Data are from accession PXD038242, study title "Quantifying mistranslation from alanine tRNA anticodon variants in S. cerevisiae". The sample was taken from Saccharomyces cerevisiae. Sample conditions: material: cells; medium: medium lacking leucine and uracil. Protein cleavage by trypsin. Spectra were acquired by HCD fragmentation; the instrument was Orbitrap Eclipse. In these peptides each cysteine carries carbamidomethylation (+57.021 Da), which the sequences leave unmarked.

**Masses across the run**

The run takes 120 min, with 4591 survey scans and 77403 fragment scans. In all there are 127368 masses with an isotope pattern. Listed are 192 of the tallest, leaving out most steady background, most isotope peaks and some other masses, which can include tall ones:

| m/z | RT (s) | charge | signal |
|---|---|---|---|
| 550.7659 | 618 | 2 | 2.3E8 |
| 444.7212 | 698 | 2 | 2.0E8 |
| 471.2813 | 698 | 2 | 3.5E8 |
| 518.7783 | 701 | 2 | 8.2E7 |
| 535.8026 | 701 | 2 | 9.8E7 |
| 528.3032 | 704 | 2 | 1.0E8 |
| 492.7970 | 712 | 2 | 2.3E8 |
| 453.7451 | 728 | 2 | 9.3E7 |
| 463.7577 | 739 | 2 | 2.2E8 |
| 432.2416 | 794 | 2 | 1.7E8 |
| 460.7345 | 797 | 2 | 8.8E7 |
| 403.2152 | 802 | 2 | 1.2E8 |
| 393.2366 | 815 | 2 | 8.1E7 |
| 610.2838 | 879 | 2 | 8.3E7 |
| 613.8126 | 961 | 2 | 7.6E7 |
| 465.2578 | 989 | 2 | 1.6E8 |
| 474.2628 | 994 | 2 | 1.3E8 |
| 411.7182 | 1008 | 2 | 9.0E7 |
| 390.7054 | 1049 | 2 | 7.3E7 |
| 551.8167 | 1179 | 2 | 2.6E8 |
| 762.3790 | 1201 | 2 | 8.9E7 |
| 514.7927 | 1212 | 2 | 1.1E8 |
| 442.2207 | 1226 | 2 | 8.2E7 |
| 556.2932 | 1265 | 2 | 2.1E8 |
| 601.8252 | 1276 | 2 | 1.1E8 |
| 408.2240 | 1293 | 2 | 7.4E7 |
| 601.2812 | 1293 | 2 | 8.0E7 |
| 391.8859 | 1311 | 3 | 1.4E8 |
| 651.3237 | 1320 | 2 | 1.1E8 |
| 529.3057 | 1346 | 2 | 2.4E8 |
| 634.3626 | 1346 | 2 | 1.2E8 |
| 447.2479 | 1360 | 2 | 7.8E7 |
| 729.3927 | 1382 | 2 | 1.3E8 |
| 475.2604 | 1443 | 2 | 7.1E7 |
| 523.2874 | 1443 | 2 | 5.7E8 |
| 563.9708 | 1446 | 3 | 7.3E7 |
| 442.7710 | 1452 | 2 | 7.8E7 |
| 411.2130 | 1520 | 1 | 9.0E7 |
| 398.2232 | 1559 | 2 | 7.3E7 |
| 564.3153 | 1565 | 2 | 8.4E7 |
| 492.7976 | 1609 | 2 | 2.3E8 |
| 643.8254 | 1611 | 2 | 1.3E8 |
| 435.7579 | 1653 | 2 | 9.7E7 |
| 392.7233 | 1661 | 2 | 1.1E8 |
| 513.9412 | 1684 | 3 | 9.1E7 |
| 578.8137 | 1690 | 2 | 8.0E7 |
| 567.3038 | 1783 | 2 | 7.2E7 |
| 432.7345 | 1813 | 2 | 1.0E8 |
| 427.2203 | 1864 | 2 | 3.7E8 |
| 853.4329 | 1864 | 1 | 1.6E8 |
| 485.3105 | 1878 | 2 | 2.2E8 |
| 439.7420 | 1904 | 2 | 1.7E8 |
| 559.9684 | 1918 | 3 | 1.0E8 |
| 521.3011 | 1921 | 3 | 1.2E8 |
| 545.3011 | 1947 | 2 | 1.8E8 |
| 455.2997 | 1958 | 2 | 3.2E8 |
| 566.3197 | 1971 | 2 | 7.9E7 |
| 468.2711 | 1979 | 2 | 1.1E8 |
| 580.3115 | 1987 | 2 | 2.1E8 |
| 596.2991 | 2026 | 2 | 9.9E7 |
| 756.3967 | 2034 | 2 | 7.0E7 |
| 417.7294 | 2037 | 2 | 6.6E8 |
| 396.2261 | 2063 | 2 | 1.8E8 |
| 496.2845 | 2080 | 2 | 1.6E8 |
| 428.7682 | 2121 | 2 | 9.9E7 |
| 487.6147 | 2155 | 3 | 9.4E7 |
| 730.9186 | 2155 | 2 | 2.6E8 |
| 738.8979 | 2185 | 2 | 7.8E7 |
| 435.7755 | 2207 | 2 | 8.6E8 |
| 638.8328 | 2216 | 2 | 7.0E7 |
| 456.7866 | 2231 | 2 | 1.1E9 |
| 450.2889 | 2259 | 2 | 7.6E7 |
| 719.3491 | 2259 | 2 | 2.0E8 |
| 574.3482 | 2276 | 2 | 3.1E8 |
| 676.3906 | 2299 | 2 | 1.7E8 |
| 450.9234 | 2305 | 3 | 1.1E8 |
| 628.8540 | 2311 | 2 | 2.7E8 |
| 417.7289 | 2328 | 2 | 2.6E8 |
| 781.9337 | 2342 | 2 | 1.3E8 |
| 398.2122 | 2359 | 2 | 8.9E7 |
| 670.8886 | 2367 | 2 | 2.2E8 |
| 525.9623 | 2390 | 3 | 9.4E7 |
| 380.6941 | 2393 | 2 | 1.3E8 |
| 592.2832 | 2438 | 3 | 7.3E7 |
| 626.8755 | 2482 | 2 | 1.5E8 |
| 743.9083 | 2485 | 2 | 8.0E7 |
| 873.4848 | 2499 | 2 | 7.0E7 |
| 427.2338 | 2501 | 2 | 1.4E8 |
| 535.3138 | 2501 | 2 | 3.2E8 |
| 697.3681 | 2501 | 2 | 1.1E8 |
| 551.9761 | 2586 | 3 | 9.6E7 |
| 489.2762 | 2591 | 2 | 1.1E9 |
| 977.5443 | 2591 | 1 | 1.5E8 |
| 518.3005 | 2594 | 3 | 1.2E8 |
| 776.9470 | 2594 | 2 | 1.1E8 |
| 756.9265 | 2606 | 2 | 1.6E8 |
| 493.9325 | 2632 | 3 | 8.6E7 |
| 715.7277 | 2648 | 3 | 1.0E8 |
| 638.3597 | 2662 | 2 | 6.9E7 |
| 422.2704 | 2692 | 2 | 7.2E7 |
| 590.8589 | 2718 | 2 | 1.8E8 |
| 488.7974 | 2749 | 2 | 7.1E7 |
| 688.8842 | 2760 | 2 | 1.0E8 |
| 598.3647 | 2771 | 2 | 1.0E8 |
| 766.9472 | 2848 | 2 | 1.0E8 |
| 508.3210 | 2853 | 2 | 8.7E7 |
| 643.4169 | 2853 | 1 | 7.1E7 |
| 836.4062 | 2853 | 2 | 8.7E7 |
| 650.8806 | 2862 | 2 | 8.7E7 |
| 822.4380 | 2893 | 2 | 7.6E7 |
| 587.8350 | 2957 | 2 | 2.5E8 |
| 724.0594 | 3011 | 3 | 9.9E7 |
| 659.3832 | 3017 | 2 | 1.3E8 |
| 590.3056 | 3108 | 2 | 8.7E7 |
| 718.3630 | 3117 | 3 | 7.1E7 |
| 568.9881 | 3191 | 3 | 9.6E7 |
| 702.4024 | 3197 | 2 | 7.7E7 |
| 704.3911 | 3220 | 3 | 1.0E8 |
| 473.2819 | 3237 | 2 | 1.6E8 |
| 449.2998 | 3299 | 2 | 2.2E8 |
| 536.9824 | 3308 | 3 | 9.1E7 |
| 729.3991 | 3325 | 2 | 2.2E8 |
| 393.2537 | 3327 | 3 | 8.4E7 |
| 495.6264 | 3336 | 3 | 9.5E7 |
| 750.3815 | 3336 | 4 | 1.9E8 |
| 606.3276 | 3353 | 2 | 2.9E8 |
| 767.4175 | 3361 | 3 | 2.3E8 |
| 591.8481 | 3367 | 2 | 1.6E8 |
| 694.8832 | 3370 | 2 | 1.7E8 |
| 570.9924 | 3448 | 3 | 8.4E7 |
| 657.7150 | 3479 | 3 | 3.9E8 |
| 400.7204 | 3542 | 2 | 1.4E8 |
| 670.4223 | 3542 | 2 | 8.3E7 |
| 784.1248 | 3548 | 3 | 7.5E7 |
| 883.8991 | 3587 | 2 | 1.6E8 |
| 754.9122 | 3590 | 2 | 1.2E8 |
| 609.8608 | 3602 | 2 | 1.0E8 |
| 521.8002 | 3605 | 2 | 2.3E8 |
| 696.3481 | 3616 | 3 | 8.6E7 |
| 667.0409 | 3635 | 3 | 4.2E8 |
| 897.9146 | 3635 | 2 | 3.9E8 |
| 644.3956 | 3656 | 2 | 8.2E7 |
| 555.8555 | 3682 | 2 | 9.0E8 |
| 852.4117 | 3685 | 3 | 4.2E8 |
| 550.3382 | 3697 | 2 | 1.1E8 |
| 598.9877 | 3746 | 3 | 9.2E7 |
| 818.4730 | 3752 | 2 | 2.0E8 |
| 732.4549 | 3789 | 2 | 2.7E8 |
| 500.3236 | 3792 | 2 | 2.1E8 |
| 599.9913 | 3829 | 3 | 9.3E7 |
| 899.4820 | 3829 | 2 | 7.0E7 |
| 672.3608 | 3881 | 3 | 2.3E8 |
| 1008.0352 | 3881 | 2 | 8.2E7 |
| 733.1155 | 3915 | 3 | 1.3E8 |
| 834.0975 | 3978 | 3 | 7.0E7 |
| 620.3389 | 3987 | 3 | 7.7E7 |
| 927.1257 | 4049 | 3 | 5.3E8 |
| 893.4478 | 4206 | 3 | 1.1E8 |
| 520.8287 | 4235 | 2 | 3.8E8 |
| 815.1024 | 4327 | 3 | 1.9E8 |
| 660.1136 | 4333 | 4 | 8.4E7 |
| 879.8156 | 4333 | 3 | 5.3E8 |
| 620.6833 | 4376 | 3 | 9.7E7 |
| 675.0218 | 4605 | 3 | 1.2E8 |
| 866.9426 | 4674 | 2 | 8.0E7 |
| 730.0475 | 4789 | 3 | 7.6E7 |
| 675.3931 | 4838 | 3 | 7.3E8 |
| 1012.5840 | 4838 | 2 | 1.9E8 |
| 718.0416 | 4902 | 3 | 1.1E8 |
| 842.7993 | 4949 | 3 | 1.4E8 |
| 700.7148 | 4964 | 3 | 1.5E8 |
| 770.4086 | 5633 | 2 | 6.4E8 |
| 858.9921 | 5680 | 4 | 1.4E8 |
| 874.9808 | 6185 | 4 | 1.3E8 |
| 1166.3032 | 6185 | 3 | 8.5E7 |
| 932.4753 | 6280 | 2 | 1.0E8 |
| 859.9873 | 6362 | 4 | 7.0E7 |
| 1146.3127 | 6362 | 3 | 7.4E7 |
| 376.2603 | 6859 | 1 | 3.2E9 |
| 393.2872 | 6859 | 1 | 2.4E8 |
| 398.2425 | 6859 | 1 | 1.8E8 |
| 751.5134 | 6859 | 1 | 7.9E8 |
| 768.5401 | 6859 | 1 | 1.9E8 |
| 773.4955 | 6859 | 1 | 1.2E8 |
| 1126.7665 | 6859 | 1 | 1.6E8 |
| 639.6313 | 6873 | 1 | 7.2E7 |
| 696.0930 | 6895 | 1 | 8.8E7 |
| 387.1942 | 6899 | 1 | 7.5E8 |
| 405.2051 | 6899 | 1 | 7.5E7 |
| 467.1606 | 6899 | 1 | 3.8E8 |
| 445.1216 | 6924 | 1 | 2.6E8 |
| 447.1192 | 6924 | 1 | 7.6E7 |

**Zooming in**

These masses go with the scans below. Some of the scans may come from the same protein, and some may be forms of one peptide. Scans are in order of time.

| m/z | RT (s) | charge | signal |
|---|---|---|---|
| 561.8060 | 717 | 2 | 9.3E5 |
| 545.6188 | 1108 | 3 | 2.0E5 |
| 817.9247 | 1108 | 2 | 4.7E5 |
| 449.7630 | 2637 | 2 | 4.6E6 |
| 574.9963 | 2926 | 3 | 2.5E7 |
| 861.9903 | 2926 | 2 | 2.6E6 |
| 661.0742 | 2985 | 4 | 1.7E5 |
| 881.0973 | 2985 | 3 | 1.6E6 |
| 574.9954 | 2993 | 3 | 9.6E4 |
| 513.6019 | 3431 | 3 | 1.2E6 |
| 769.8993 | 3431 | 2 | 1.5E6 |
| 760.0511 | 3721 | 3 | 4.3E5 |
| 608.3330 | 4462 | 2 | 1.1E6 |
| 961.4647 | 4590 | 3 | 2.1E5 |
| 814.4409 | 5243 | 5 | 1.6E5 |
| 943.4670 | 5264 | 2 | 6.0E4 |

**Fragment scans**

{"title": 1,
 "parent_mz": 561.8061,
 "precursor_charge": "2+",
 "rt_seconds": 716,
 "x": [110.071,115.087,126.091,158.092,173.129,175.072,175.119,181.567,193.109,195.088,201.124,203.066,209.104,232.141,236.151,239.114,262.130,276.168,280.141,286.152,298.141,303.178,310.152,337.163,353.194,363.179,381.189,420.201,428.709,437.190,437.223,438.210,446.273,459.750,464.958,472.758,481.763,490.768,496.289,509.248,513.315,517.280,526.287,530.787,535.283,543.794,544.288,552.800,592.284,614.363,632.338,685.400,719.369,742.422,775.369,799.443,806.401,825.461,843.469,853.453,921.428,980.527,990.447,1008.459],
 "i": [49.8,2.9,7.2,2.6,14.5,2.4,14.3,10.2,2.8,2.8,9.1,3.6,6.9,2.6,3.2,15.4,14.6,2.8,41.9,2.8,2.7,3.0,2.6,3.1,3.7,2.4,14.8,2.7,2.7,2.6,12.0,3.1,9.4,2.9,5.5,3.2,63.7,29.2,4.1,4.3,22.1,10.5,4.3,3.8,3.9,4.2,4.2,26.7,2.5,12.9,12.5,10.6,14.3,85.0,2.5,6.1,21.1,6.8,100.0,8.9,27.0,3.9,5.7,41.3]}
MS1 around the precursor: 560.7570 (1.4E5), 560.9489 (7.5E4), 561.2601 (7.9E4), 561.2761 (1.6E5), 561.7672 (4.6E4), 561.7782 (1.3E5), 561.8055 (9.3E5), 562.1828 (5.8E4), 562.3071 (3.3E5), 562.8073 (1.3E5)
Candidates: {"AAHTGATPIAGR": "99%"}
From: Small ribosomal subunit protein uS2B (RPS0B, P46654) (or a close relative)
Annotated peaks:
| m/z | ion |
|---|---|
| 843.469 | y9 |
| 742.422 | y8 |
| 481.763 | y10-H2O^2+ |
| 110.071 | imm(H) |
| 280.141 | b3 |
| 490.768 | y10^2+ |
| 552.800 | precursor-H2O^2+ |
| 513.315 | y5 |
| 239.114 | int. HT |
| 381.189 | b4 |
| 262.130 | b3-H2O |
| 175.119 | y1 |
| 614.363 | y6 |
| 685.400 | y7 |
| 517.280 | y11-H2O^2+ |
| 209.104 | int. AH |
| 825.461 | y9-H2O |
| 509.248 | b6 |
| 526.287 | y11^2+ |
| 496.289 | y5-NH3 |
| 980.527 | y10 |
| 353.194 | a4 |
| 438.210 | b5 |
| 303.178 | y3 |
| 115.087 | a2 |
| 286.152 | y3-NH3 |
| 420.201 | b5-H2O |
| 310.152 | int. AHT |
| 158.092 | y1-NH3 |
| 232.141 | y2 |
| 592.284 | b7-H2O |
| 363.179 | b4-H2O |

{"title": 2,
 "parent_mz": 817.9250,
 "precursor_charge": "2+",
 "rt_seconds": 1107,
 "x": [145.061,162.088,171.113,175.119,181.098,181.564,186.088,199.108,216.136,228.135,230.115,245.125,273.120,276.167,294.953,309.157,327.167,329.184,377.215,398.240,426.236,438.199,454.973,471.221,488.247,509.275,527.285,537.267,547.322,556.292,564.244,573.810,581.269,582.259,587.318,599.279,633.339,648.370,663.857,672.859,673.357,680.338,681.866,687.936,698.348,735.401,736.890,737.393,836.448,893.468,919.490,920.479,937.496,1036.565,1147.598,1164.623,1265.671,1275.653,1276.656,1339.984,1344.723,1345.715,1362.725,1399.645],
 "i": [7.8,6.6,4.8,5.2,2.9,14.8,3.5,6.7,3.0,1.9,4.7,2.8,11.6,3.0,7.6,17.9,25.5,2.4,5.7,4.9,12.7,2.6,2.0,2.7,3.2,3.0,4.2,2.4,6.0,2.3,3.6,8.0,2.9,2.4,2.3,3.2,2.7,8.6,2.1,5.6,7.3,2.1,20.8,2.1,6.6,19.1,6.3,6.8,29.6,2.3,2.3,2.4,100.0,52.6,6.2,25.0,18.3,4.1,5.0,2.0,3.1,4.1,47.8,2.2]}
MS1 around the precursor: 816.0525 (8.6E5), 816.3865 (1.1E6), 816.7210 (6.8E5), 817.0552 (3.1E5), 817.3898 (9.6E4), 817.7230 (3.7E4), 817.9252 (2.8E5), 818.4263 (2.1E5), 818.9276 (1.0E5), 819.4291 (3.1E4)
Candidates: {"SGQPTQVTTSTK[Acetyl]TTR": "99%"}
From: Protein MAM3 (MAM3, Q12296)
Annotated peaks:
| m/z | ion |
|---|---|
| 937.496 | y8 |
| 1036.565 | y9 |
| 1362.725 | y12 |
| 836.448 | y7 |
| 327.167 | int. QPT |
| 1164.623 | y10 |
| 681.866 | y12^2+ |
| 735.401 | y6 |
| 1265.671 | y11 |
| 309.157 | int. QPT-H2O |
| 426.236 | int. PTQV |
| 273.120 | b3 |
| 648.370 | y5 |
| 573.810 | y10-H2O^2+ |
| 145.061 | b2 |
| 673.357 | y12-NH3^2+ |
| 737.393 | y13-H2O^2+ iso1 |
| 199.108 | int. PT |
| 698.348 | b7 |
| 736.890 | y13-H2O^2+ |
| 1147.598 | y10-NH3 |
| 547.322 | y4 |
| 377.215 | y3 |
| 672.859 | y12-H2O^2+ |
| 175.119 | y1 |
| 171.113 | int. PT-CO |
| 230.115 | int. TQ |
| 527.285 | int. PTQVT |
| 186.088 | int. GQ |
| 599.279 | b6 |
| 1344.723 | y12-H2O |
| 276.167 | y2 |
| 581.269 | b6-H2O |
| 181.098 | int. PT-H2O |
| 245.125 | a3 |
| 633.339 | y11^2+ |
| 471.221 | b5 |
| 329.184 | int. TQV |
| 919.490 | y8-H2O |
| 680.338 | b13^2+ |
| 228.135 | int. QV |

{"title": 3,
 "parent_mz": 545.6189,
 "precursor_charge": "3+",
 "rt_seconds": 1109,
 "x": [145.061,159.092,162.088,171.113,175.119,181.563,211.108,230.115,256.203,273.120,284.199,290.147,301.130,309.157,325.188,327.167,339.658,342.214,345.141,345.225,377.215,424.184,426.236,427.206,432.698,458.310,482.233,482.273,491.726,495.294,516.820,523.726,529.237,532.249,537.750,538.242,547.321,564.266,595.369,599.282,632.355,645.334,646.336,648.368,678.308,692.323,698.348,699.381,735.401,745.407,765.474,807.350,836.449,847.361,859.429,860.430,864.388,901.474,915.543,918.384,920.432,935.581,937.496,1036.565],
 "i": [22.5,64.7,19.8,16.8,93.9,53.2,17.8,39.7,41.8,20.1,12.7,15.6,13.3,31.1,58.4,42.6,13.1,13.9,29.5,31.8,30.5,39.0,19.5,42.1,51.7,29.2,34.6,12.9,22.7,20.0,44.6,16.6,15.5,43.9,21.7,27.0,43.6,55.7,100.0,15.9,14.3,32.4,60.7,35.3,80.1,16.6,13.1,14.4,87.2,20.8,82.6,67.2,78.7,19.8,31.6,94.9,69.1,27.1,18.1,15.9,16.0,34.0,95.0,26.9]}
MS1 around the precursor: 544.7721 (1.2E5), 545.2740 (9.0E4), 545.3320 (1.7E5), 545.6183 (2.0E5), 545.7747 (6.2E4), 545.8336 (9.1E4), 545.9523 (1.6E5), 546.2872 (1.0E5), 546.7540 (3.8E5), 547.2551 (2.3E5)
The same neutral mass as scan 2, in a different charge state and at about the same time. Recurring here: scan 2's y1, y3, y4, y5, y6, y7, y8 and y9.
Candidates: {"SGQPTQVTTSTK[Acetyl]TTR": "99%"}
From: Protein MAM3 (MAM3, Q12296)
Annotated peaks:
| m/z | ion |
|---|---|
| 937.496 | y8 |
| 175.119 | y1 |
| 735.401 | y6 |
| 836.449 | y7 |
| 547.321 | y4 |
| 327.167 | int. QPT |
| 648.368 | y5 |
| 309.157 | int. QPT-H2O |
| 377.215 | y3 |
| 1036.565 | y9 |
| 145.061 | b2 |
| 273.120 | b3 |
| 426.236 | int. PTQV |
| 599.282 | b6 |
| 698.348 | b7 |
Likely interfering peptide: TQDVLGENGR [z=2] - b2 230.115, b3 345.141, y5 532.249, y6 645.334, y8 859.429

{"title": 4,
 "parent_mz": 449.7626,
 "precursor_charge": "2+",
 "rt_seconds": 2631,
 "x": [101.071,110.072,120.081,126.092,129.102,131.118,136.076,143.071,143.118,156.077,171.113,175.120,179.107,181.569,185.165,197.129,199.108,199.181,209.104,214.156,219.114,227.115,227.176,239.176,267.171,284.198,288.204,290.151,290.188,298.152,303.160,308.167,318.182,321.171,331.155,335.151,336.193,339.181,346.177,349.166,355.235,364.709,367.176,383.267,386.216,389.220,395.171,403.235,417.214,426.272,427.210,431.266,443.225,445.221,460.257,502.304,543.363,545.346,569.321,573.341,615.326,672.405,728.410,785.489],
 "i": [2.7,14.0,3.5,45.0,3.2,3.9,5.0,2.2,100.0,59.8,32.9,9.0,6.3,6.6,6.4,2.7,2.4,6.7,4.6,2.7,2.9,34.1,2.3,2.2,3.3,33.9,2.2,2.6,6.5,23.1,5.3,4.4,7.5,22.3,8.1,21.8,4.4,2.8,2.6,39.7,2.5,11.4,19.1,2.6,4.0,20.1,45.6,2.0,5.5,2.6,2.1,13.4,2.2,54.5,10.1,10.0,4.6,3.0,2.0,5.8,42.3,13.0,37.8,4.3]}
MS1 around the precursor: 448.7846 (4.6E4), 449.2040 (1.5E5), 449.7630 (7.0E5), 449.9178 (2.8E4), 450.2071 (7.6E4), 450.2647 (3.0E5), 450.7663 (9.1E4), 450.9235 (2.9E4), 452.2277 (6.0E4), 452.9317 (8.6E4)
Candidates: {"AVLK[Acetyl]FAAH": "99%"}
From: Small ribosomal subunit protein uS2B (RPS0B, P46654) (or a close relative)
Annotated peaks:
| m/z | ion |
|---|---|
| 143.118 | a2 |
| 156.077 | y1 |
| 445.221 | y4 |
| 126.092 | imm(K(ac)-NH3) |
| 615.326 | y5 |
| 728.410 | y6 |
| 227.115 | y2 |
| 284.198 | b3 |
| 171.113 | b2 |
| 298.152 | y3 |
| 389.220 | int. K[Acetyl]FA |
| 110.072 | imm(H) |
| 431.266 | int. LK[Acetyl]F |
| 672.405 | b6 |
| 364.709 | y6^2+ |
| 460.257 | int. K[Acetyl]FAA |
| 502.304 | int. LK[Acetyl]FA |
| 318.182 | int. K[Acetyl]F |
| 290.188 | int. K[Acetyl]F-CO |
| 209.104 | y2-H2O |
| 308.167 | y5^2+ |
| 120.081 | imm(F) |
| 219.114 | int. FA |
| 383.267 | int. VLK[Acetyl] |
| 290.151 | int. FAA |
| 427.210 | y4-H2O |

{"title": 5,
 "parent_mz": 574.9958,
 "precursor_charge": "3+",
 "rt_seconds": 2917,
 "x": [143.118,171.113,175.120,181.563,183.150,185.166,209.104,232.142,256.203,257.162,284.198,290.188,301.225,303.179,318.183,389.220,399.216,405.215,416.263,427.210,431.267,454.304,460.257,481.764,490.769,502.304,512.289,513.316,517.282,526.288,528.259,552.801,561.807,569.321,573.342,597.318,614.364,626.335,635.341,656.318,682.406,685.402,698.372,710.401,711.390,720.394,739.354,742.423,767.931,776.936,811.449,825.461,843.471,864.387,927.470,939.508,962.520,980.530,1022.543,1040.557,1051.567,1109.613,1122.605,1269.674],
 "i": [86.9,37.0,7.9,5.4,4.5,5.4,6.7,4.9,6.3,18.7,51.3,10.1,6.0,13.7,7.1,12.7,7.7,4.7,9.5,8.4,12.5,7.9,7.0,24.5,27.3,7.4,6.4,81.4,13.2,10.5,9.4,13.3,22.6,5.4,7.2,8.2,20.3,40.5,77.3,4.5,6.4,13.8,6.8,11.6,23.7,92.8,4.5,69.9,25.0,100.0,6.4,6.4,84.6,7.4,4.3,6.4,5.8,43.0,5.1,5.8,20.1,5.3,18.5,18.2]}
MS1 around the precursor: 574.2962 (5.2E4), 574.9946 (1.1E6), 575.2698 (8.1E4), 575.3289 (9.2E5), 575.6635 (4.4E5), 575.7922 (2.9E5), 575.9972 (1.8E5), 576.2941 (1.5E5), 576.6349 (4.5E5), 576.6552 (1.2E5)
Relative to scan 4, the neutral mass is about 824.45 Da heavier. Shared peaks include scan 4's b2 and b3. Moved by the same mass, divided by the ion's charge: scan 4's y1 to 980.530 (y10 here), y2 to 1051.567 (y11 here), y3 to 1122.605 (y12 here), y4 to 1269.674 (y13 here), y5^2+ to 720.394 (y14^2+ here).
Candidates: {"AVLK[Acetyl]FAAHTGATPIAGR": "99%"}
From: Small ribosomal subunit protein uS2B (RPS0B, P46654) (or a close relative)
Annotated peaks:
| m/z | ion |
|---|---|
| 776.936 | y15^2+ |
| 720.394 | y14^2+ |
| 143.118 | a2 |
| 843.471 | y9 |
| 513.316 | y5 |
| 635.341 | y13^2+ |
| 742.423 | y8 |
| 284.198 | b3 |
| 980.530 | y10 |
| 626.335 | y13-H2O^2+ |
| 171.113 | b2 |
| 490.769 | y10^2+ |
| 767.931 | y15-H2O^2+ |
| 481.764 | y10-H2O^2+ |
| 711.390 | y14-H2O^2+ |
| 561.807 | y12^2+ |
| 614.364 | y6 |
| 1051.567 | y11 |
| 257.162 | y5^2+ |
| 1122.605 | y12 |
| 1269.674 | y13 |
| 685.402 | y7 |
| 303.179 | y3 |
| 552.801 | y12-H2O^2+ |
| 517.282 | y11-H2O^2+ |
| 389.220 | int. K[Acetyl]FA |
| 431.267 | int. LK[Acetyl]F |
| 526.288 | y11^2+ |
| 290.188 | int. K[Acetyl]F-CO |
| 416.263 | y4 |
| 427.210 | int. FAAH |
| 597.318 | b12-NH3^2+ |
| 175.120 | y1 |
| 454.304 | b4 |
| 502.304 | int. LK[Acetyl]FA |
| 318.183 | int. K[Acetyl]F |
| 460.257 | int. K[Acetyl]FAA |
| 209.104 | int. AH |
| 825.461 | y9-H2O |
| 256.203 | a3 |
| 962.520 | y10-H2O |
| 569.321 | precursor-NH3^3+ |
| 1109.613 | b11 |
| 232.142 | y2 |

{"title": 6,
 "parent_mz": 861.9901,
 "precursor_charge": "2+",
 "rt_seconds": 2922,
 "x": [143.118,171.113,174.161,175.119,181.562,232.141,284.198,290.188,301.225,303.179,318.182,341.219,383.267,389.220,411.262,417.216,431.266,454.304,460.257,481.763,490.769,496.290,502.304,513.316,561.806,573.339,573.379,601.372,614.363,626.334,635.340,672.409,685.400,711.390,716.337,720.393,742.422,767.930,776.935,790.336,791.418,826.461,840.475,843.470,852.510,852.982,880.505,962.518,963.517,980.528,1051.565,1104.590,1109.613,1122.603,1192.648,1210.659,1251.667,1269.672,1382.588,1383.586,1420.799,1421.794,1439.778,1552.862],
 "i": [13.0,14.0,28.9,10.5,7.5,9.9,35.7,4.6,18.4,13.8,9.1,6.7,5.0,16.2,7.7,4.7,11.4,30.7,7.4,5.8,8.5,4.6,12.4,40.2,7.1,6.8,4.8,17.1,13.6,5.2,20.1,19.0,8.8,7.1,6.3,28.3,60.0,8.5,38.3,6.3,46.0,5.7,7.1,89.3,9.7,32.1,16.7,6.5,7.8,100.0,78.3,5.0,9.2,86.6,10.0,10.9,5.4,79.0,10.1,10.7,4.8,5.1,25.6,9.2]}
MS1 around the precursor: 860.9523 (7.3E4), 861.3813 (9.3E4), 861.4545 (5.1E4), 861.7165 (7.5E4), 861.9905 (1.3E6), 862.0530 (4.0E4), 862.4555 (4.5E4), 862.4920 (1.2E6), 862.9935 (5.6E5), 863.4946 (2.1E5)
The same neutral mass as scan 5, in a different charge state and at about the same time. Shared peaks include scan 5's y10^2+, y11, y12, y12^2+, y13, y13^2+, y14^2+ and y15^2+.
Candidates: {"AVLK[Acetyl]FAAHTGATPIAGR": "99%"}
From: Small ribosomal subunit protein uS2B (RPS0B, P46654) (or a close relative)
Annotated peaks:
| m/z | ion |
|---|---|
| 980.528 | y10 |
| 843.470 | y9 |
| 1122.603 | y12 |
| 1269.672 | y13 |
| 1051.565 | y11 |
| 742.422 | y8 |
| 513.316 | y5 |
| 776.935 | y15^2+ |
| 284.198 | b3 |
| 852.982 | precursor-H2O^2+ |
| 454.304 | b4 |
| 720.393 | y14^2+ |
| 1439.778 | y14 |
| 635.340 | y13^2+ |
| 672.409 | b6 |
| 601.372 | b5 |
| 880.505 | b8 |
| 389.220 | int. K[Acetyl]FA |
| 171.113 | b2 |
| 303.179 | y3 |
| 614.363 | y6 |
| 143.118 | a2 |
| 502.304 | int. LK[Acetyl]FA |
| 431.266 | int. LK[Acetyl]F |
| 1210.659 | b12 |
| 175.119 | y1 |
| 1192.648 | b12-H2O |
| 232.141 | y2 |
| 852.510 | a8 |
| 1552.862 | y15 |
| 1109.613 | b11 |
| 318.182 | int. K[Acetyl]F |
| 685.400 | y7 |
| 767.930 | y15-H2O^2+ |
| 490.769 | y10^2+ |
| 963.517 | y10-H2O iso1 |
| 460.257 | int. K[Acetyl]FAA |
| 711.390 | y14-H2O^2+ |
| 561.806 | y12^2+ |
| 962.518 | y10-H2O |
| 481.763 | y10-H2O^2+ |
| 826.461 | y16^2+ |
| 1251.667 | y13-H2O |
| 626.334 | y13-H2O^2+ |
| 1421.794 | b14 iso1 |
| 1104.590 | y12-H2O |
| 383.267 | int. VLK[Acetyl] |
| 1420.799 | b14 |
| 573.379 | a5 |
| 290.188 | int. K[Acetyl]F-CO |
| 496.290 | y5-NH3 |

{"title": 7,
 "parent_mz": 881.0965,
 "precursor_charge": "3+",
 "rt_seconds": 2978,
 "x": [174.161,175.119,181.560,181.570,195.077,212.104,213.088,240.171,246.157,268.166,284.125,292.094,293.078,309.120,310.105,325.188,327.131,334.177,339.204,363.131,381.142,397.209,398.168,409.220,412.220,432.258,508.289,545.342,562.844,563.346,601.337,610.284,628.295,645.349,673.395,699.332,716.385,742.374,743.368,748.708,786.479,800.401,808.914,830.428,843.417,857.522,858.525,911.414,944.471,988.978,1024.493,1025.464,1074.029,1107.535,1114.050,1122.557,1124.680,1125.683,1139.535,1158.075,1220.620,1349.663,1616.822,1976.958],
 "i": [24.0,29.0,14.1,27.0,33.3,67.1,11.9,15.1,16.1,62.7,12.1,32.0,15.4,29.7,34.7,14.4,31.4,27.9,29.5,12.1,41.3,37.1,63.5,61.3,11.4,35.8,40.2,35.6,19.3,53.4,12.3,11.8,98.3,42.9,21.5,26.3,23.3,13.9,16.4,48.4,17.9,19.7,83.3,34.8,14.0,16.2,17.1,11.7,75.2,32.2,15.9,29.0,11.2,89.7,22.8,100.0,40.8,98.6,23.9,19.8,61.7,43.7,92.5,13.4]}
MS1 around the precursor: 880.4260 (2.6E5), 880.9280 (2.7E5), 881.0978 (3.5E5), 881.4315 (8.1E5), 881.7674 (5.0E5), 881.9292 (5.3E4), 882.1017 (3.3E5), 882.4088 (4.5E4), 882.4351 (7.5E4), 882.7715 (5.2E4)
Candidates: {"NPDAPK[Acetyl]GSTDPK[Acetyl]ELYNNAHVYAR": "90%"}
From: DNA-directed RNA polymerases I and III subunit RPAC1 (RPC40, P07703)
Annotated peaks:
| m/z | ion |
|---|---|
| 1122.557 | y19^2+ |
| 628.295 | int. PK[Acetyl]GSTD |
| 1616.822 | y13 |
| 1107.535 | y9 |
| 808.914 | y13^2+ |
| 944.471 | y8 |
| 212.104 | b2 |
| 398.168 | b4 |
| 268.166 | int. PK[Acetyl] |
| 1220.620 | y10 |
| 409.220 | y3 |
| 1349.663 | y11 |
| 645.349 | y5 |
| 381.142 | b4-NH3 |
| 508.289 | y4 |
| 397.209 | int. PK[Acetyl]E |
| 830.428 | y7 |
| 310.105 | b3-NH3 |
| 195.077 | b2-NH3 |
| 988.978 | y17^2+ |
| 327.131 | b3 |
| 309.120 | b3-H2O |
| 339.204 | int. APK[Acetyl] |
| 175.119 | y1 |
| 1025.464 | b10 |
| 334.177 | int. VYA |
| 716.385 | y6 |
| 1114.050 | y19-NH3^2+ |
| 1158.075 | y20^2+ |
| 800.401 | y13-NH3^2+ |
| 246.157 | y2 |
| 240.171 | int. PK[Acetyl]-CO |
| 325.188 | int. PK[Acetyl]G |
| 1976.958 | y17 |
| 284.125 | int. PDA |
| 213.088 | int. PD |
| 412.220 | int. PK[Acetyl]GS |
| 1074.029 | y18^2+ |

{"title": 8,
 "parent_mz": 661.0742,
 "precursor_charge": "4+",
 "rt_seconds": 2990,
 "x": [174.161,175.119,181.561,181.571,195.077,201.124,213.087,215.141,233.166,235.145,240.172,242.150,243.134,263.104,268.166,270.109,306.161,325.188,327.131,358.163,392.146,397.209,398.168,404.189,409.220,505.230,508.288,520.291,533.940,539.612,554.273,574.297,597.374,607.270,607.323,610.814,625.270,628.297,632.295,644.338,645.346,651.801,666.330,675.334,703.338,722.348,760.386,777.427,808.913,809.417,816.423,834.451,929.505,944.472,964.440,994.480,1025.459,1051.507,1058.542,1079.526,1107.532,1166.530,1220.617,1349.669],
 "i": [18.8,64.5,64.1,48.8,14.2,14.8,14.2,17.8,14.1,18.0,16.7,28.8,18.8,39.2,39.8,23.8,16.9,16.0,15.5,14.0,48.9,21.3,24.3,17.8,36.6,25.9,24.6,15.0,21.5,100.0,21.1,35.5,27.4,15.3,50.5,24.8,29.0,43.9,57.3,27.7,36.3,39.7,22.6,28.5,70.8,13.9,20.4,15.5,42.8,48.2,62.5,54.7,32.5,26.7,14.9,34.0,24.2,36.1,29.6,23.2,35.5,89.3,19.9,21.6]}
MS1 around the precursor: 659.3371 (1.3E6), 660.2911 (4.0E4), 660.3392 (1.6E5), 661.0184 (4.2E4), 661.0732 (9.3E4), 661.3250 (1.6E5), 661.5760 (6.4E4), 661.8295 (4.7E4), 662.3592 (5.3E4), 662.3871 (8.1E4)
Same neutral mass as scan 7, at another charge and at about the same time. Shared peaks include that scan's y3, y4, y5, y8, y9, y10, y11 and y13^2+.
Candidates: {"NPDAPK[Acetyl]GSTDPK[Acetyl]ELYNNAHVYAR": "75%"}
From: DNA-directed RNA polymerases I and III subunit RPAC1 (RPC40, P07703), if the peptide is right
Annotated peaks:
| m/z | ion |
|---|---|
| 539.612 | y13^3+ |
| 175.119 | y1 |
| 809.417 | y13^2+ iso1 |
| 628.297 | int. PK[Acetyl]GSTD |
| 808.913 | y13^2+ |
| 409.220 | y3 |
| 645.346 | y5 |
| 1107.532 | y9 |
| 675.334 | y11^2+ |
| 944.472 | y8 |
| 610.814 | y10^2+ |
| 508.288 | y4 |
| 398.168 | b4 |
| 1025.459 | b10 |
| 666.330 | y11-H2O^2+ |
| 1349.669 | y11 |
| 397.209 | int. PK[Acetyl]E |
| 554.273 | y9^2+ |
| 760.386 | y12^2+ |
| 1220.617 | y10 |
| 325.188 | int. PK[Acetyl]G |
| 327.131 | b3 |
| 195.077 | b2-NH3 |
| 722.348 | b7 |

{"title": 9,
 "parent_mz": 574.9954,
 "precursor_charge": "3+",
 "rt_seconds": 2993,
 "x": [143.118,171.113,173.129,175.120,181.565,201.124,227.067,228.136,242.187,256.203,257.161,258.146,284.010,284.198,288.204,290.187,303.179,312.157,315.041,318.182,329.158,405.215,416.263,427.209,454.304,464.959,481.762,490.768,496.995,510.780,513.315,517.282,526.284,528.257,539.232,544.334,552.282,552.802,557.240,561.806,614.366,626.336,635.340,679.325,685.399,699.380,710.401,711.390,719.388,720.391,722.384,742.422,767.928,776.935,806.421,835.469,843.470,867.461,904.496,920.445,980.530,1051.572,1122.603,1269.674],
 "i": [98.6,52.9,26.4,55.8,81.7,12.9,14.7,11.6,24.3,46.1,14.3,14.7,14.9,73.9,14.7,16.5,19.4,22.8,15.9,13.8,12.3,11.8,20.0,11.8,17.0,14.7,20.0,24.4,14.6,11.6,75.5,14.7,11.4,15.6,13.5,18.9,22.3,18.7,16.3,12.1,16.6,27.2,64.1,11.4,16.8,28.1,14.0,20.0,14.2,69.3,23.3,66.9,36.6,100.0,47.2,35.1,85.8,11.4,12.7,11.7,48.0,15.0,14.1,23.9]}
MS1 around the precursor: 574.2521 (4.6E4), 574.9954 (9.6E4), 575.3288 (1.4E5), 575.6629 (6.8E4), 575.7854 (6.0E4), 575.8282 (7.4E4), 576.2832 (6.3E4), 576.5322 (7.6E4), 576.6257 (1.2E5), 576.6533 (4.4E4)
Same precursor as scan 5. Shared peaks include scan 5's y11, y11^2+, y12, y12^2+, y13, y13^2+, y14^2+ and y15^2+.
Candidates: {"AVLK[Acetyl]FAAHTGATPIAGR": "99%"}
From: Small ribosomal subunit protein uS2B (RPS0B, P46654) (or a close relative)
Annotated peaks:
| m/z | ion |
|---|---|
| 776.935 | y15^2+ |
| 143.118 | a2 |
| 843.470 | y9 |
| 513.315 | y5 |
| 284.198 | b3 |
| 720.391 | y14^2+ |
| 742.422 | y8 |
| 635.340 | y13^2+ |
| 175.120 | y1 |
| 171.113 | b2 |
| 980.530 | y10 |
| 256.203 | a3 |
| 767.928 | y15-H2O^2+ |
| 626.336 | y13-H2O^2+ |
| 490.768 | y10^2+ |
| 1269.674 | y13 |
| 416.263 | y4 |
| 711.390 | y14-H2O^2+ |
| 481.762 | y10-H2O^2+ |
| 303.179 | y3 |
| 552.802 | y12-H2O^2+ |
| 454.304 | b4 |
| 685.399 | y7 |
| 614.366 | y6 |
| 290.187 | int. K[Acetyl]F-CO |
| 1051.572 | y11 |
| 517.282 | y11-H2O^2+ |
| 257.161 | y5^2+ |
| 1122.603 | y12 |
| 318.182 | int. K[Acetyl]F |
| 561.806 | y12^2+ |
| 427.209 | int. FAAH |
| 526.284 | y11^2+ |

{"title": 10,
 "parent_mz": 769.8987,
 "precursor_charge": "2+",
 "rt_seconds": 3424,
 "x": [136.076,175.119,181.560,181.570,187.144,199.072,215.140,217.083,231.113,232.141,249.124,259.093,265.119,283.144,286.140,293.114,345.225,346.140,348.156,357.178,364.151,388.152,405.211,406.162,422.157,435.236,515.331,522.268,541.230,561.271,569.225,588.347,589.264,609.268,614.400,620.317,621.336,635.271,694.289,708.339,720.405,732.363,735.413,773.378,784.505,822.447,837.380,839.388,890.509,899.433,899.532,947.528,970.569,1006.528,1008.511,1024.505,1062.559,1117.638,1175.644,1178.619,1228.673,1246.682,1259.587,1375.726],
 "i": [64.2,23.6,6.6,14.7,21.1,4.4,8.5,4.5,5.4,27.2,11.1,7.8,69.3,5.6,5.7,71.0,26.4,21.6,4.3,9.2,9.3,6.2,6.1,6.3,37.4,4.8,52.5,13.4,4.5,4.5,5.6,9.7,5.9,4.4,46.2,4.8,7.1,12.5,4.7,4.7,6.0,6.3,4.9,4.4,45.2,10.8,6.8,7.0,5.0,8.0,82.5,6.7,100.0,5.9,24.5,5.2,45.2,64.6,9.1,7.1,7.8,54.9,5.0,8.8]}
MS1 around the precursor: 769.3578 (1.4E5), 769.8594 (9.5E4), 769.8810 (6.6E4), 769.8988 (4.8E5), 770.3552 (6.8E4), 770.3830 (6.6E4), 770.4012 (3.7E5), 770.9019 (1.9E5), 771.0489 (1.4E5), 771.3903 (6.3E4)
Candidates: {"YEEFADK[Acetyl]VK[Acetyl]LGR": "90%"}
From: DNA-directed RNA polymerases I and III subunit RPAC1 (RPC40, P07703)
Annotated peaks:
| m/z | ion |
|---|---|
| 970.569 | y8 |
| 899.532 | y7 |
| 293.114 | b2 |
| 265.119 | a2 |
| 1117.638 | y9 |
| 136.076 | imm(Y) |
| 1246.682 | y10 |
| 515.331 | y4 |
| 614.400 | y5 |
| 784.505 | y6 |
| 422.157 | b3 |
| 232.141 | y2 |
| 345.225 | y3 |
| 175.119 | y1 |
| 357.178 | int. ADK[Acetyl] |
| 1375.726 | y11 |
| 1228.673 | y10-H2O |
| 259.093 | int. EE |
| 406.162 | int. EEF |
| 388.152 | int. EEF-H2O |
| 286.140 | int. DK[Acetyl] |
| 569.225 | b4 |
| 541.230 | a4 |
| 348.156 | int. EFA |

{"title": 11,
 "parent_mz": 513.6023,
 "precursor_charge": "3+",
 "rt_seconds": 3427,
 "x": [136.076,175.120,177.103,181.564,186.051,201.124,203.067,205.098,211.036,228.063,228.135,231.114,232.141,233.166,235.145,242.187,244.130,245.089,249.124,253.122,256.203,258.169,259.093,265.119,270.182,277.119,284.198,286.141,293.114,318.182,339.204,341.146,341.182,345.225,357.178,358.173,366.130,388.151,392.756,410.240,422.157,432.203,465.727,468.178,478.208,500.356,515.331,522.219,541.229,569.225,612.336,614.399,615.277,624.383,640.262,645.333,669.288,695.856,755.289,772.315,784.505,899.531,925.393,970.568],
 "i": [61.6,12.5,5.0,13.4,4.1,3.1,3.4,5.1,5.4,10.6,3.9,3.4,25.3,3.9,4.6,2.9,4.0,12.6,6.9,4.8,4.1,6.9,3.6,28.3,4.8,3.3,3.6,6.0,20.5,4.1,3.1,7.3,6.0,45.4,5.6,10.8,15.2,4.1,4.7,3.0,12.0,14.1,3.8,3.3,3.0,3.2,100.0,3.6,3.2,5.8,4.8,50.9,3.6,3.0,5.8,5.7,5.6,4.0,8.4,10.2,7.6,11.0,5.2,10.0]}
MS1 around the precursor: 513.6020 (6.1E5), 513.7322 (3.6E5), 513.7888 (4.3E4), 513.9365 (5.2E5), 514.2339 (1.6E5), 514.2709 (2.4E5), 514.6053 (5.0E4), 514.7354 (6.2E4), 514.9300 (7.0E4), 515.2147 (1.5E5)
The same neutral mass as scan 10, in a different charge state and at about the same time. The peaks in common include scan 10's y1, y2, y3, y4, y5, y6, y7 and y8.
Candidates: {"YEEFADK[Acetyl]VK[Acetyl]LGR": "90%"}
From: DNA-directed RNA polymerases I and III subunit RPAC1 (RPC40, P07703)
Annotated peaks:
| m/z | ion |
|---|---|
| 515.331 | y4 |
| 136.076 | imm(Y) |
| 614.399 | y5 |
| 345.225 | y3 |
| 265.119 | a2 |
| 232.141 | y2 |
| 293.114 | b2 |
| 175.120 | y1 |
| 422.157 | b3 |
| 899.531 | y7 |
| 970.568 | y8 |
| 755.289 | b6 |
| 784.505 | y6 |
| 258.169 | y4^2+ |
| 249.124 | int. EF-CO |
| 286.141 | int. DK[Acetyl] |
| 569.225 | b4 |
| 640.262 | b5 |
| 357.178 | int. ADK[Acetyl] |
| 925.393 | b7 |
| 270.182 | int. K[Acetyl]V |
| 392.756 | y6^2+ |
| 256.203 | int. K[Acetyl]L-CO |
| 284.198 | int. K[Acetyl]L |
| 259.093 | int. EE |
| 277.119 | int. EF |
| 541.229 | a4 |
| 242.187 | int. K[Acetyl]V-CO |

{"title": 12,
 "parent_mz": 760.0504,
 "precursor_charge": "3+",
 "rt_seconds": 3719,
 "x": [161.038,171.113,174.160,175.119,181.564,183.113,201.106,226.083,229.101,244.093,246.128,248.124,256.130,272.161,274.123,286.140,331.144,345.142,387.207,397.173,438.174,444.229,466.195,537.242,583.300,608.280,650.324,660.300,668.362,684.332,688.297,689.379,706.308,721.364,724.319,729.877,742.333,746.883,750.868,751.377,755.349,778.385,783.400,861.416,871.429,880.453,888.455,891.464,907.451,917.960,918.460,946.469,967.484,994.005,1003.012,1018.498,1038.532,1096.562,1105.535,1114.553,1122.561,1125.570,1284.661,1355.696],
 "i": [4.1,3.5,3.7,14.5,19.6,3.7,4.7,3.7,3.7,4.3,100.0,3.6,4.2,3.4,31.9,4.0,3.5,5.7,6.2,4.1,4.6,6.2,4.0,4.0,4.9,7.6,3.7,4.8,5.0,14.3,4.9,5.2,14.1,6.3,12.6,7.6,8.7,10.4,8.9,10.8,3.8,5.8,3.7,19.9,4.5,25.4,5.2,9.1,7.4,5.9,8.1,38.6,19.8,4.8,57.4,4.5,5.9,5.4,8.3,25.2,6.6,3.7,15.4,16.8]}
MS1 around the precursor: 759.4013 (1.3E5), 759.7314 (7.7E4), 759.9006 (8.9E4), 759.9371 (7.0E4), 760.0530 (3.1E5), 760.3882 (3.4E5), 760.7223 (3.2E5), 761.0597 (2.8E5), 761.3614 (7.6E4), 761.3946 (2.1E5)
Candidates: {"CILGIGGDHAK[Acetyl]FSPVSTASYR": "99%"}
From: DNA-directed RNA polymerases I and III subunit RPAC1 (RPC40, P07703)
Annotated peaks:
| m/z | ion |
|---|---|
| 246.128 | a2 |
| 1003.012 | y19^2+ |
| 946.469 | y18^2+ |
| 274.123 | b2 |
| 880.453 | y8 |
| 1114.553 | y10 |
| 861.416 | y16^2+ |
| 967.484 | y9 |
| 1355.696 | y12 |
| 1284.661 | y11 |
| 175.119 | y1 |
| 684.332 | y6 |
| 746.883 | y13^2+ |
| 918.460 | b18-H2O^2+ |
| 444.229 | b4 |
| 387.207 | b3 |
| 917.960 | y17^2+ |
| 994.005 | y19-H2O^2+ |
| 783.400 | y7 |
| 171.113 | int. LG |

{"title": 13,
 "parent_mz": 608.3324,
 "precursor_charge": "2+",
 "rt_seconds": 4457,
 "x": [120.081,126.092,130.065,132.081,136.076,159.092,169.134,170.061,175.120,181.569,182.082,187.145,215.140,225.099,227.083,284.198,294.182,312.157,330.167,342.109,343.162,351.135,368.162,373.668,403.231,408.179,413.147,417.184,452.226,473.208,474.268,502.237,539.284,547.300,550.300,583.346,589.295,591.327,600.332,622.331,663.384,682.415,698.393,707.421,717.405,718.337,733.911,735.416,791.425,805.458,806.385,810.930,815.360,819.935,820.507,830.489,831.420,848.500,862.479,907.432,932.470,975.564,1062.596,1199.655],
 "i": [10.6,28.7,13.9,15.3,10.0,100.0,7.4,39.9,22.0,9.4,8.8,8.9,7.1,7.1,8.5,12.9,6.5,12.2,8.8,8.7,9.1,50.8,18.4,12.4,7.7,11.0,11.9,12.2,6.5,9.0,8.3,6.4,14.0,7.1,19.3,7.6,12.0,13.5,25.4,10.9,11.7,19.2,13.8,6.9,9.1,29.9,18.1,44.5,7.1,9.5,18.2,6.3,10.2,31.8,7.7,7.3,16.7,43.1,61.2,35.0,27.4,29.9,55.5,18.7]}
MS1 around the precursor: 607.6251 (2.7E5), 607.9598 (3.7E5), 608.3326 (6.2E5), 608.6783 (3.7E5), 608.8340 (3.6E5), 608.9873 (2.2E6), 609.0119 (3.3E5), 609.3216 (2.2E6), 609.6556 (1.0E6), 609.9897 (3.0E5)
Candidates: {"GK[Acetyl]HSIGLIWY": "99%"}
From: Small ribosomal subunit protein uS2B (RPS0B, P46654) (or a close relative)
Annotated peaks:
| m/z | ion |
|---|---|
| 159.092 | imm(W) |
| 735.416 | b7 |
| 848.500 | b8 |
| 126.092 | imm(K(ac)-NH3) |
| 368.162 | y2 |
| 284.198 | int. IGL |
| 622.331 | b6 |
| 136.076 | imm(Y) |
| 717.405 | b7-H2O |
| 182.082 | y1 |
| 820.507 | a8 |
| 830.489 | b8-H2O |
| 547.300 | b5-H2O |
| 707.421 | a7 |
| 452.226 | b4 |

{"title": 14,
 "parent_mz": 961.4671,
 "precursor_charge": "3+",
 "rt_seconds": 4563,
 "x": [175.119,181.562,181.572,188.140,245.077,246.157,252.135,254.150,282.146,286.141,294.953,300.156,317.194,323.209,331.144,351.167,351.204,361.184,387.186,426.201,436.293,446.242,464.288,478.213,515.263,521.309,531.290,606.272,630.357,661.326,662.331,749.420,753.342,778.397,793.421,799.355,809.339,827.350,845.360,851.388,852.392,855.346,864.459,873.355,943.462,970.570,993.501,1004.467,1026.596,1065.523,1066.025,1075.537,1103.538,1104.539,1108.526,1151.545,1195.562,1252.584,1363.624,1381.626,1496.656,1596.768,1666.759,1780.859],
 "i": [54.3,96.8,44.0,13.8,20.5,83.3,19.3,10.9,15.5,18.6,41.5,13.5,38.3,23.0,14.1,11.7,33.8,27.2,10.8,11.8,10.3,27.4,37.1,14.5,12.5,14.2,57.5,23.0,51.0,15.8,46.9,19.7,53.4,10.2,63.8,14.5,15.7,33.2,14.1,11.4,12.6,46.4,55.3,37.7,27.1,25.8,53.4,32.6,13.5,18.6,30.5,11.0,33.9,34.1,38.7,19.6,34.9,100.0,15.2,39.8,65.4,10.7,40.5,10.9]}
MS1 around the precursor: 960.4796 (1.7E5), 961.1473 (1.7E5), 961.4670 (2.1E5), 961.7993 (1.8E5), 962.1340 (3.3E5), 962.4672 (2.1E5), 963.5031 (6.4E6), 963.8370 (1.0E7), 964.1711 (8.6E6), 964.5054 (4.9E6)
Candidates: {"FQK[Acetyl]CFPPGVIGIDEGSDEAYVK[Acetyl]DAR": "90%"}
From: DNA-directed RNA polymerases I and III subunit RPAC1 (RPC40, P07703)
Annotated peaks:
| m/z | ion |
|---|---|
| 1252.584 | y11 |
| 246.157 | y2 |
| 1496.656 | y13 |
| 793.421 | y6 |
| 531.290 | y4 |
| 864.459 | y7 |
| 175.119 | y1 |
| 753.342 | b5 |
| 993.501 | y8 |
| 630.357 | y5 |
| 1666.759 | y15 |
| 1381.626 | y12 |
| 1108.526 | y9 |
| 464.288 | int. PPGVI |
| 1195.562 | y10 |
| 1104.539 | b9 iso1 |
| 1103.538 | b9 |
| 351.204 | int. PPGV |
| 1004.467 | b8 |
| 1066.025 | y20^2+ iso1 |
| 446.242 | b3 |
| 361.184 | y3 |
| 606.272 | b4 |
| 245.077 | int. DE |
| 252.135 | int. PPG |
| 1065.523 | y20^2+ |
| 286.141 | int. K[Acetyl]D |
| 1363.624 | y12-H2O |
| 478.213 | int. K[Acetyl]CF |
| 521.309 | int. PPGVIG |
| 331.144 | int. K[Acetyl]C |
| 1075.537 | a9 |
| 254.150 | int. PGV |

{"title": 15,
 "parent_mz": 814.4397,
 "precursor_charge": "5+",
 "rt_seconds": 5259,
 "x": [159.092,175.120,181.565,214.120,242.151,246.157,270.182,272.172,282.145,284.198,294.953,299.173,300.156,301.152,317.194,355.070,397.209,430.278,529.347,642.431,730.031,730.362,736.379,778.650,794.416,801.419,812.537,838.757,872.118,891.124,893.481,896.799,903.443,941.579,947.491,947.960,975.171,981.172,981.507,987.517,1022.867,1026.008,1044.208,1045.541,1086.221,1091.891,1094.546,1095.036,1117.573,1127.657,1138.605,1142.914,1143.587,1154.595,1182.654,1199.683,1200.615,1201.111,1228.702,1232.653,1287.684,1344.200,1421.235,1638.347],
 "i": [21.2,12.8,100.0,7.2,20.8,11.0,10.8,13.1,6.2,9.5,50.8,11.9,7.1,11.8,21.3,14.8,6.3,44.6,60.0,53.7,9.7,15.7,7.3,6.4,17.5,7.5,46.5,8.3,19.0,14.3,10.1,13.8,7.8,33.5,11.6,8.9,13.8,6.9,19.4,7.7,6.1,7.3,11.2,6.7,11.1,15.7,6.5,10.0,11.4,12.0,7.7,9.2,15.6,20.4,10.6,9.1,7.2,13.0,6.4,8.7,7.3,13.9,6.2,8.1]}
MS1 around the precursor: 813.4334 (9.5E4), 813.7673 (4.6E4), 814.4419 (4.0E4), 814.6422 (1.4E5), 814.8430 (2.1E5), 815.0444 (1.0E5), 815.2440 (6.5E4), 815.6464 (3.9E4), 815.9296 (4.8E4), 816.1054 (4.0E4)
Candidates: {"NVQVHQEPYVFNARPDGVHVINVGK[Acetyl]TWEK[Acetyl]LVLAAR": "35%"}
From: Small ribosomal subunit protein uS2B (RPS0B, P46654) (or a close relative), if the peptide is right
Annotated peaks:
| m/z | ion |
|---|---|
| 529.347 | y5 |
| 642.431 | y6 |
| 812.537 | y7 |
| 430.278 | y4 |
| 941.579 | y8 |
| 317.194 | y3 |
| 159.092 | imm(W) |
| 981.507 | b26^3+ iso1 |
| 730.362 | b19^3+ iso1 |
| 1201.111 | b21^2+ iso1 |
| 175.120 | y1 |
| 1127.657 | y9 |
| 947.491 | b25^3+ |
| 1086.221 | b28^3+ |
| 246.157 | y2 |
| 730.031 | b19^3+ |
| 284.198 | int. K[Acetyl]L |
| 1142.914 | b29^3+ |
| 947.960 | b16^2+ |
| 838.757 | b22^3+ |
| 1026.008 | b18^2+ |
| 1200.615 | b21^2+ |
| 214.120 | b2 |
| 300.156 | int. EK[Acetyl] |
| 981.172 | b26^3+ |
| 1094.546 | b19^2+ |
| 1228.702 | y10 |
| 282.145 | int. EK[Acetyl]-H2O |

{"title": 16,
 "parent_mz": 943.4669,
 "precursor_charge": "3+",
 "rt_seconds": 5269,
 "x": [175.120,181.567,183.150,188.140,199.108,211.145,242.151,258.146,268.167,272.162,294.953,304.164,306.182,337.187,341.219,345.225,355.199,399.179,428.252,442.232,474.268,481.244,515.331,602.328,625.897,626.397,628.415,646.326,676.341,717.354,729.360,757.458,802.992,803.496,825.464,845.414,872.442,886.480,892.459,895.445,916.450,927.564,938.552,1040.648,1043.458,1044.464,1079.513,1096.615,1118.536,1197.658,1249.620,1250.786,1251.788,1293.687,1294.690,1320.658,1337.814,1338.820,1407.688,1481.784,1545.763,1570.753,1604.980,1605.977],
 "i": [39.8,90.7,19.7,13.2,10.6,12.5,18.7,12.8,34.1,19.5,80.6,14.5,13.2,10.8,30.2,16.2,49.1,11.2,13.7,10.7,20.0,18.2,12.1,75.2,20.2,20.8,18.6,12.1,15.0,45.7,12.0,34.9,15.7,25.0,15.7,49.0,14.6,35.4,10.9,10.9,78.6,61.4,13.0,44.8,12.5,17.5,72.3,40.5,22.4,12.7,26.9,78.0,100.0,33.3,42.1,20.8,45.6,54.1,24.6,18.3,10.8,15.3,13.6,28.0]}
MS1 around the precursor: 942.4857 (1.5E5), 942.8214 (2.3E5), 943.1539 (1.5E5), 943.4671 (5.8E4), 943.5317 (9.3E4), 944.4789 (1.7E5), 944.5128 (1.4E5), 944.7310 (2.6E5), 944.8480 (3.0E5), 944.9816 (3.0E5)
Candidates: {"NHFIFNVESAGAM[Oxidation]TPEEIFFK[Acetyl]SVR": "85%"}
From: DNA-directed RNA polymerases I and III subunit RPAC1 (RPC40, P07703)
Annotated peaks:
| m/z | ion |
|---|---|
| 1294.690 | y10 iso1 |
| 175.120 | y1 |
| 1293.687 | y10 |
| 825.464 | y6 |
| 872.442 | b7 |
| 938.552 | y7 |
| 399.179 | b3 |

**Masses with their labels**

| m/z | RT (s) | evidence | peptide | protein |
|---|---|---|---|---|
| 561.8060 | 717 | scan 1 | AAHTGATPIAGR | RPS0B (or a close relative) |
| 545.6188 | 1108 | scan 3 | SGQPTQVTTSTK[Acetyl]TTR | MAM3 |
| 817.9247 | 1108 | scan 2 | SGQPTQVTTSTK[Acetyl]TTR | MAM3 |
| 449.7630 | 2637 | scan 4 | AVLK[Acetyl]FAAH | RPS0B (or a close relative) |
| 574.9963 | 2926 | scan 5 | AVLK[Acetyl]FAAHTGATPIAGR | RPS0B (or a close relative) |
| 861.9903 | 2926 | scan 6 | AVLK[Acetyl]FAAHTGATPIAGR | RPS0B (or a close relative) |
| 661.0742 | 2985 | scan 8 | NPDAPK[Acetyl]GSTDPK[Acetyl]ELYNNAHVYAR (uncertain) | RPC40, if the peptide is right |
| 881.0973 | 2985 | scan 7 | NPDAPK[Acetyl]GSTDPK[Acetyl]ELYNNAHVYAR | RPC40 |
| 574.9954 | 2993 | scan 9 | AVLK[Acetyl]FAAHTGATPIAGR | RPS0B (or a close relative) |
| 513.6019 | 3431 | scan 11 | YEEFADK[Acetyl]VK[Acetyl]LGR | RPC40 |
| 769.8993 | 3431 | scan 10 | YEEFADK[Acetyl]VK[Acetyl]LGR | RPC40 |
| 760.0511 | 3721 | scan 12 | CILGIGGDHAK[Acetyl]FSPVSTASYR | RPC40 |
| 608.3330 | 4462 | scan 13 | GK[Acetyl]HSIGLIWY | RPS0B (or a close relative) |
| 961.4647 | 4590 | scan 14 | FQK[Acetyl]CFPPGVIGIDEGSDEAYVK[Acetyl]DAR | RPC40 |
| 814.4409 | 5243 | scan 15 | NVQVHQEPYVFNARPDGVHVINVGK[Acetyl]TWEK[Acetyl]LVLAAR (only a guess) | RPS0B (or a close relative), if the peptide is right |
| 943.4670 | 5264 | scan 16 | NHFIFNVESAGAM[Oxidation]TPEEIFFK[Acetyl]SVR | RPC40 |

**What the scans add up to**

- Scans 1, 4, 5, 6, 9 and 13: 4 peptides of Small ribosomal subunit protein uS2B (RPS0B, P46654). These scans cover residues 85-101 and 166-175 of its 252 residues. Each could also come from a close relative. Scan 15 may belong here too.
- Scans 7, 10, 11, 12, 14 and 16: 5 peptides of DNA-directed RNA polymerases I and III subunit RPAC1 (RPC40, P07703). These scans cover residues 143-165, 208-228, 247-271, 282-293 and 296-319 of its 335 residues. Scan 8 may belong here too.